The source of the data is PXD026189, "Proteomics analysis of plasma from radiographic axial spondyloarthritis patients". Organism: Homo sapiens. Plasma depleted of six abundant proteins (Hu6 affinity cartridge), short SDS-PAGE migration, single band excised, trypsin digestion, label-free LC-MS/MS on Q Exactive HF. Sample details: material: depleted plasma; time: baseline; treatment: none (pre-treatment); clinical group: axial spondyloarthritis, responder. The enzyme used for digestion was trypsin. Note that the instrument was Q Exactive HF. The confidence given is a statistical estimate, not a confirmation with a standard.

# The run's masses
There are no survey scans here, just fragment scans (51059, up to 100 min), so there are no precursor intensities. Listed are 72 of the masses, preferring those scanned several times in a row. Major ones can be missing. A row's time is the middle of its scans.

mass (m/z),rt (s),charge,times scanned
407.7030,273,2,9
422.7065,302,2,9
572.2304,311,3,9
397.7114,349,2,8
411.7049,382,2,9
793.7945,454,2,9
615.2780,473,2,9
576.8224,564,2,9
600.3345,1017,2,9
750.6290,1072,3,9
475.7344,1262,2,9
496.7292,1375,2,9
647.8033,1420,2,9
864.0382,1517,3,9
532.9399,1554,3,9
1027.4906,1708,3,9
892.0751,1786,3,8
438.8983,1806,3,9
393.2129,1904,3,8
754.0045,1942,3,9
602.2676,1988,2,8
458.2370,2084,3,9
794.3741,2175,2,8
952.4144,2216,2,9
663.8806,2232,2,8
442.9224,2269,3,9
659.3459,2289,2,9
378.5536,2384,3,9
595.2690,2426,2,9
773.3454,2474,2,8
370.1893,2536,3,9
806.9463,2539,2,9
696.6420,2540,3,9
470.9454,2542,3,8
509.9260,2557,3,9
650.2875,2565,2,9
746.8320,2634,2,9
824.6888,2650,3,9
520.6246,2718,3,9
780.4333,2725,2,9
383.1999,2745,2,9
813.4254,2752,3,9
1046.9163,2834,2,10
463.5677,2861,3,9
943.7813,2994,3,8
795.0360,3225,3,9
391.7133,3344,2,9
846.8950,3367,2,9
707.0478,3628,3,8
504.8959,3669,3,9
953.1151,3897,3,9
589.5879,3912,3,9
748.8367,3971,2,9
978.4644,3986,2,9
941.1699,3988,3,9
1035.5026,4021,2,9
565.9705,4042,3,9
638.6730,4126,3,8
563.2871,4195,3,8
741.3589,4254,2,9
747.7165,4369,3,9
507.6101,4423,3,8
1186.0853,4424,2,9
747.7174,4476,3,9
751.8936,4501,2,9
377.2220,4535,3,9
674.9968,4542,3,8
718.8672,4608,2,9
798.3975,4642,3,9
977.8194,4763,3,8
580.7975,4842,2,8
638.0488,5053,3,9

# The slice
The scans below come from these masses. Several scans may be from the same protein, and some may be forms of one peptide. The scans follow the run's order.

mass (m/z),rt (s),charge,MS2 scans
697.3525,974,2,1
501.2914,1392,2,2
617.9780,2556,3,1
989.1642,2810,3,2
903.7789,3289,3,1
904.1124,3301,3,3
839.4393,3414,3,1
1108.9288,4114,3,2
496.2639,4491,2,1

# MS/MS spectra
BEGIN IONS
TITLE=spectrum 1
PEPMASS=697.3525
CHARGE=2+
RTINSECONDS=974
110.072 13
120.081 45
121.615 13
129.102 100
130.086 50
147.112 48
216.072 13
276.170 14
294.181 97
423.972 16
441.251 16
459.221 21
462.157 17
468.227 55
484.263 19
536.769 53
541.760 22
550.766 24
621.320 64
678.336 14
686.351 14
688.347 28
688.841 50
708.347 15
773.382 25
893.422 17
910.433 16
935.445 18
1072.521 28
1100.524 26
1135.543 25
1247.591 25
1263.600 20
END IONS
Best match: NRNVHSGSTFFK
How sure: 0.99
Next best: none found
Peak annotations: Imm-H 110.072, Imm-F 120.081, y1-H2O 129.102, y1-NH3 130.086, y1 147.112, y2-H2O 276.170, y2 294.181, y3 441.251, b9-H2O^2+ 468.227, b4 484.263, b10-H2O^2+ 541.760, b10^2+ 550.766, b5 621.320, y6 686.351, prec-H2O^2+ 688.347, prec-NH3^2+ 688.841, b6 708.347, y7 773.382, y8-NH3 893.422, y8 910.433, b9-H2O 935.445, a10 1072.521, b10 1100.524, b11 1247.591

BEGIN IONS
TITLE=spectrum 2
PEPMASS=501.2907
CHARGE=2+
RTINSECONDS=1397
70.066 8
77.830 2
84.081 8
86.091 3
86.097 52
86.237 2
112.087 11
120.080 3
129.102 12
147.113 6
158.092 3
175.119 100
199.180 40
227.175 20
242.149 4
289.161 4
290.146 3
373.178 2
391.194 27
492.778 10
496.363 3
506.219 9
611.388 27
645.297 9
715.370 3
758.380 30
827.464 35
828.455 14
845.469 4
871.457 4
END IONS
Best match: LLLRDTDR
How sure: 0.99
Next best: none found
Peak annotations: Imm-L/I 86.097, Imm-R-NH3 112.087, y1-NH3 158.092, y1 175.119, a2 199.180, b2 227.175, y2 290.146, y3 391.194, prec-NH3^2+ 492.778, b4 496.363, y4 506.219, b5 611.388, y5-NH3 645.297, y6-NH3 758.380, b7 827.464, y7-NH3 871.457

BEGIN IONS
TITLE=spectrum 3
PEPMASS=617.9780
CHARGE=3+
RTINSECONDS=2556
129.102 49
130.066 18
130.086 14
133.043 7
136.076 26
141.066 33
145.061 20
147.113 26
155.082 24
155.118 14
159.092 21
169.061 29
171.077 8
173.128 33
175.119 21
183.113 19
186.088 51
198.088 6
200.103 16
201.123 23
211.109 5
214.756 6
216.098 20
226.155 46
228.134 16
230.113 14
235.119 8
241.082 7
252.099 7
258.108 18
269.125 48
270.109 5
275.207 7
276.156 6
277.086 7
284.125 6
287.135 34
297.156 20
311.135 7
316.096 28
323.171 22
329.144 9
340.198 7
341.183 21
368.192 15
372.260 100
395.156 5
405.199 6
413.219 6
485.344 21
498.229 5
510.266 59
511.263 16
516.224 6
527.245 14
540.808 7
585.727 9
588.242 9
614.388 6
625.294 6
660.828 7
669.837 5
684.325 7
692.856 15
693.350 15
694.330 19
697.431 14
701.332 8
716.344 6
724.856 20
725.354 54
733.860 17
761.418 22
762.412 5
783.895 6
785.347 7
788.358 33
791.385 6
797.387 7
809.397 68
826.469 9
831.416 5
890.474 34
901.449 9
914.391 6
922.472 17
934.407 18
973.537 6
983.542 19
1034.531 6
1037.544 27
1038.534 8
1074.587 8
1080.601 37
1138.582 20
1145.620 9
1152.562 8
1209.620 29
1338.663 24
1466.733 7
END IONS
Best match: ANTVQEATFQ[+0.9840]M[+15.9949]ELPKK
How sure: 0.99
Next best: none found
Peak annotations: y1-H2O 129.102, y1-NH3 130.086, y1 147.113, b2-NH3 169.061, b2 186.088, b3-H2O 269.125, b3-NH3 270.109, y2 275.207, b3 287.135, internal QEA-H2O 311.135, internal QEA 329.144, b4-H2O 368.192, y3 372.260, y4 485.344, y8-H2O^2+ 510.266, y5 614.388, b6-H2O 625.294, y11-H2O^2+ 660.828, y11^2+ 669.837, y12-H2O^2+ 724.856, y12-NH3^2+ 725.354, y12^2+ 733.860, y6 761.418, b8-H2O 797.387, y7-CH4SO 826.469, y7 890.474, y8-CH4SO 973.537, y8 1037.544, y9-CH4SO 1074.587, y9 1138.582, y10-CH4SO 1145.620, y10 1209.620, y11 1338.663, y12 1466.733

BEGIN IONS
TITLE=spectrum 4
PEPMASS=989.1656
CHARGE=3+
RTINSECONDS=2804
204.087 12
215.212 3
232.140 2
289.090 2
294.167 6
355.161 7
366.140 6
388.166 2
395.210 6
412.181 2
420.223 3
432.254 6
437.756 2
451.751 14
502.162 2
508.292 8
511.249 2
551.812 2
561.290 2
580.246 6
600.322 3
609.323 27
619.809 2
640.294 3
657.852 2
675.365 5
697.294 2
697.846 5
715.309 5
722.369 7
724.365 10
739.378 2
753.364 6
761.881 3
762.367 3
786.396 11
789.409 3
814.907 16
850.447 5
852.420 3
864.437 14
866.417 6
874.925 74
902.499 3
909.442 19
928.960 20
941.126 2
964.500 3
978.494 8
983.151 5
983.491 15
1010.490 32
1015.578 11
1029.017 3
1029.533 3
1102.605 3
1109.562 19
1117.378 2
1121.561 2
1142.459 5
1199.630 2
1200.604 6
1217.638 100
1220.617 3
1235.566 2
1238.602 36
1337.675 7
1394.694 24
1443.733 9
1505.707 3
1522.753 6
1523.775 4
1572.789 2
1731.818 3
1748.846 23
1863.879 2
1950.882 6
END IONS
Best match: HRQGPVNLLSDPEQGVEVTGQYEREK
How sure: 0.99
Next best: none found
Peak annotations: b2 294.167, internal PEQ 355.161, b7^2+ 395.210, internal PEQG 412.181, y3 432.254, b8^2+ 451.751, b9^2+ 508.292, internal PEQGV 511.249, b10^2+ 551.812, y4 561.290, b11-H2O^2+ 600.322, b11^2+ 609.323, y10^2+ 619.809, internal PEQGVE 640.294, b12^2+ 657.852, b6 675.365, y12^2+ 697.846, b13^2+ 722.369, y5 724.365, y13-NH3^2+ 753.364, y13^2+ 761.881, b14^2+ 786.396, b7 789.409, b15^2+ 814.907, y6 852.420, b16^2+ 864.437, y15-NH3^2+ 866.417, y15^2+ 874.925, b8 902.499, y7 909.442, b17^2+ 928.960, b18^2+ 978.494, prec-H2O^3+ 983.151, prec-NH3^3+ 983.491, y8 1010.490, b9 1015.578, b19^2+ 1029.017, b10 1102.605, y9 1109.562, b21^2+ 1121.561, b11-H2O 1199.630, b11-NH3 1200.604, b11 1217.638, y10 1238.602, y11 1337.675, y12 1394.694, b13 1443.733, y13-NH3 1505.707, y13 1522.753, y15-NH3 1731.818, y15 1748.846, y16 1863.879, y17 1950.882

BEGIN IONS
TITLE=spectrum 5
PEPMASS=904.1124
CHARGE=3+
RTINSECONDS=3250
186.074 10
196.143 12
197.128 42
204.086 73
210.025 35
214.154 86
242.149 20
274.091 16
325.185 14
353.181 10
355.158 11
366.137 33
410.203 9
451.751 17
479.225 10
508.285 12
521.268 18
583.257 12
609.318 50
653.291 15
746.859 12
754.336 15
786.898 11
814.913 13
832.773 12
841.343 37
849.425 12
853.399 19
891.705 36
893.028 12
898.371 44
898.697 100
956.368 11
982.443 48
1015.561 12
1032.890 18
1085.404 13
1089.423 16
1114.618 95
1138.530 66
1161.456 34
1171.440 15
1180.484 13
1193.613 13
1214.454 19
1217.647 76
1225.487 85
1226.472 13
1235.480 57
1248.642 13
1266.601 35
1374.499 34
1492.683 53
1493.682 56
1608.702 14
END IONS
Best match: HRQGPVNLLSDPEQGVEVTGQ[+0.9840]YER isolated at M+1
How sure: 0.90
Next best: none found
Peak annotations: internal PEQ 355.158, b8^2+ 451.751, b9^2+ 508.285, b11^2+ 609.318, y5 653.291, y13^2+ 746.859, y6 754.336, b15^2+ 814.913, y7 853.399, y8 982.443, b9 1015.561, y10 1138.530, b11 1217.647, y11 1266.601, y13 1492.683, y13 13C 1493.682

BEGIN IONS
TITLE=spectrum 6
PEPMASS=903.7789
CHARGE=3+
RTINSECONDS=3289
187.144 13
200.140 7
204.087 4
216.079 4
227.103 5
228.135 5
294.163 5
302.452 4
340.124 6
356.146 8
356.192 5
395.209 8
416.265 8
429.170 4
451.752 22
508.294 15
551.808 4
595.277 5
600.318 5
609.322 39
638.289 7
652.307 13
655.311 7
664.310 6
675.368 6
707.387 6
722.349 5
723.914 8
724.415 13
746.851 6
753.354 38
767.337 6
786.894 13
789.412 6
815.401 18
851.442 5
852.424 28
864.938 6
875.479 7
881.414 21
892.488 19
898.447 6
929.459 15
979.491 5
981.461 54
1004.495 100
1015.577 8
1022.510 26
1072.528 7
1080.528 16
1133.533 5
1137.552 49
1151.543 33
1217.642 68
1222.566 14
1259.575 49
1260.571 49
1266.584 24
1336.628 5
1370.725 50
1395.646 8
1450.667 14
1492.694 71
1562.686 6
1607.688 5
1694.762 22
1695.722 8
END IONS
Compared with scan 4, the neutral mass is about 256.16 Da lighter. Shared peaks include scan 4's b7, b7^2+, b8^2+, b9, b9^2+, b10^2+, b11 and b11^2+. Moved by the same mass, divided by the ion's charge: that scan's y13 to 1266.584 (y11 here), y15 to 1492.694 (y13 here), y15^2+ to 746.851 (y13^2+ here).
Best match: HRQGPVNLLSDPEQ[+0.9840]GVEVTGQYER
How sure: 0.99
Next best: none found
Peak annotations: internal NL-CO 200.140, internal PE 227.103, internal NL 228.135, b2 294.163, internal PEQ[+0.9840] 356.146, b7^2+ 395.209, b8^2+ 451.752, b9^2+ 508.294, b10^2+ 551.808, y4 595.277, b11-H2O^2+ 600.318, b11^2+ 609.322, y5 652.307, b6 675.368, y13^2+ 746.851, y6 753.354, b14^2+ 786.894, b7 789.412, b15^2+ 815.401, y7 852.424, b16^2+ 864.938, b17^2+ 929.459, y8 981.461, b9 1015.577, y9 1080.528, y10 1137.552, b11 1217.642, y11 1266.584, y12 1395.646, y13 1492.694, y15 1694.762

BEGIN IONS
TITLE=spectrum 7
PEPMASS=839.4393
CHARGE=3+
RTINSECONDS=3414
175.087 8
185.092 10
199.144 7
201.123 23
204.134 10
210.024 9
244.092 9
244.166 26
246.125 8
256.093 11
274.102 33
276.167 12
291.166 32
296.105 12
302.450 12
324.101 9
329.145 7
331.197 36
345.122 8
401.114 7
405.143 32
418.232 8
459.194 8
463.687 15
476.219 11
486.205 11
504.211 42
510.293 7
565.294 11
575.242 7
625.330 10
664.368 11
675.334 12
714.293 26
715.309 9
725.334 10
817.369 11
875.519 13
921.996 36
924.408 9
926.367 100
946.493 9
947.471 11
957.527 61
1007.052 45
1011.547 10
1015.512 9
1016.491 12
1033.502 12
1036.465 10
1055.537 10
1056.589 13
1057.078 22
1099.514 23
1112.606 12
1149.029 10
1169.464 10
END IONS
Best match: GSEMVVAGKLQ[+0.9840]DRGPDVLTATVSGK
How sure: 0.75
Next best: none found
Peak annotations: y2 204.134, b3-H2O 256.093, b3 274.102, y3 291.166, b4 405.143, a5 476.219, b5-H2O 486.205, b5 504.211, y9 875.519, y18^2+ 921.996, y19^2+ 957.527, y20^2+ 1007.052, b21-NH3^2+ 1055.537, y21^2+ 1056.589

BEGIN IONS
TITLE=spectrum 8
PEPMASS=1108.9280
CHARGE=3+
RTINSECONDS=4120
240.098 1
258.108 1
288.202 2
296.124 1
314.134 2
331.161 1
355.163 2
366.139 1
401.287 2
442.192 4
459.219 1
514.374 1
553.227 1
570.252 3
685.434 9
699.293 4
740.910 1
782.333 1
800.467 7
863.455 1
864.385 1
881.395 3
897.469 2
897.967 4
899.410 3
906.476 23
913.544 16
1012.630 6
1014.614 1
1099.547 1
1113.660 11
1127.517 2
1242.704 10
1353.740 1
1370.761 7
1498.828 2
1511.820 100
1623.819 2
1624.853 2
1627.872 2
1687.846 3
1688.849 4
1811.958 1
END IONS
Best match: not identified

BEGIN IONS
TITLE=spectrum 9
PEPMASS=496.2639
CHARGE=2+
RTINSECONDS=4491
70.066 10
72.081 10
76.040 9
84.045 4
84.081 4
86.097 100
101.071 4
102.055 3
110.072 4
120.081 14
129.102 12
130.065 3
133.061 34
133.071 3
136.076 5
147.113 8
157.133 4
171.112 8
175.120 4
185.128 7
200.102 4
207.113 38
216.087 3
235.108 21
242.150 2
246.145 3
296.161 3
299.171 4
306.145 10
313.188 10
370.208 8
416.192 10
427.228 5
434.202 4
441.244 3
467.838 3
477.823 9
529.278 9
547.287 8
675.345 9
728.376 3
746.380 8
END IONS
Best match: SFAAGIQALGG
How sure: 0.99
Next best: none found
Peak annotations: y1 76.040, Imm-Q-NH3 84.045, Imm-L/I 86.097, Imm-Q 101.071, Imm-F 120.081, y2 133.061, internal AL-CO 157.133, internal GI 171.112, internal AL 185.128, internal QA 200.102, a2 207.113, b2 235.108, internal IQ 242.150, y3 246.145, y4-H2O 299.171, b3 306.145, internal IQA 313.188, internal AGIQ 370.208, b5-H2O 416.192, b5 434.202, b6-H2O 529.278, b6 547.287, b7 675.345, b8-H2O 728.376, b8 746.380

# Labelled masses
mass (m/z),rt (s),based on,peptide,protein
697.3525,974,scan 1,NRNVHSGSTFFK,ITIH4
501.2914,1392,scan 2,LLLRDTDR,ITIH4
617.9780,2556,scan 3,ANTVQEATFQ[+0.9840]M[+15.9949]ELPKK,ITIH4
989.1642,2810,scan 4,HRQGPVNLLSDPEQGVEVTGQYEREK,ITIH4
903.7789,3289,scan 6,HRQGPVNLLSDPEQ[+0.9840]GVEVTGQYER,ITIH4
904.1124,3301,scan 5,HRQGPVNLLSDPEQGVEVTGQ[+0.9840]YER isolated at M+1,ITIH4
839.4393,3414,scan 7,GSEMVVAGKLQ[+0.9840]DRGPDVLTATVSGK (uncertain),"ITIH4, if the peptide is right"
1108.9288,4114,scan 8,unassigned,-
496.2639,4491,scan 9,SFAAGIQALGG,ITIH4

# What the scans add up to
- Scans 1, 2, 3, 4, 5, 6 and 9: 6 peptides of Inter-alpha-trypsin inhibitor heavy chain H4 (ITIH4, Q14624). These scans cover residues 61-76, 339-349, 615-626, 752-777 and 859-866 of its 930 residues. Scan 7 may belong here too.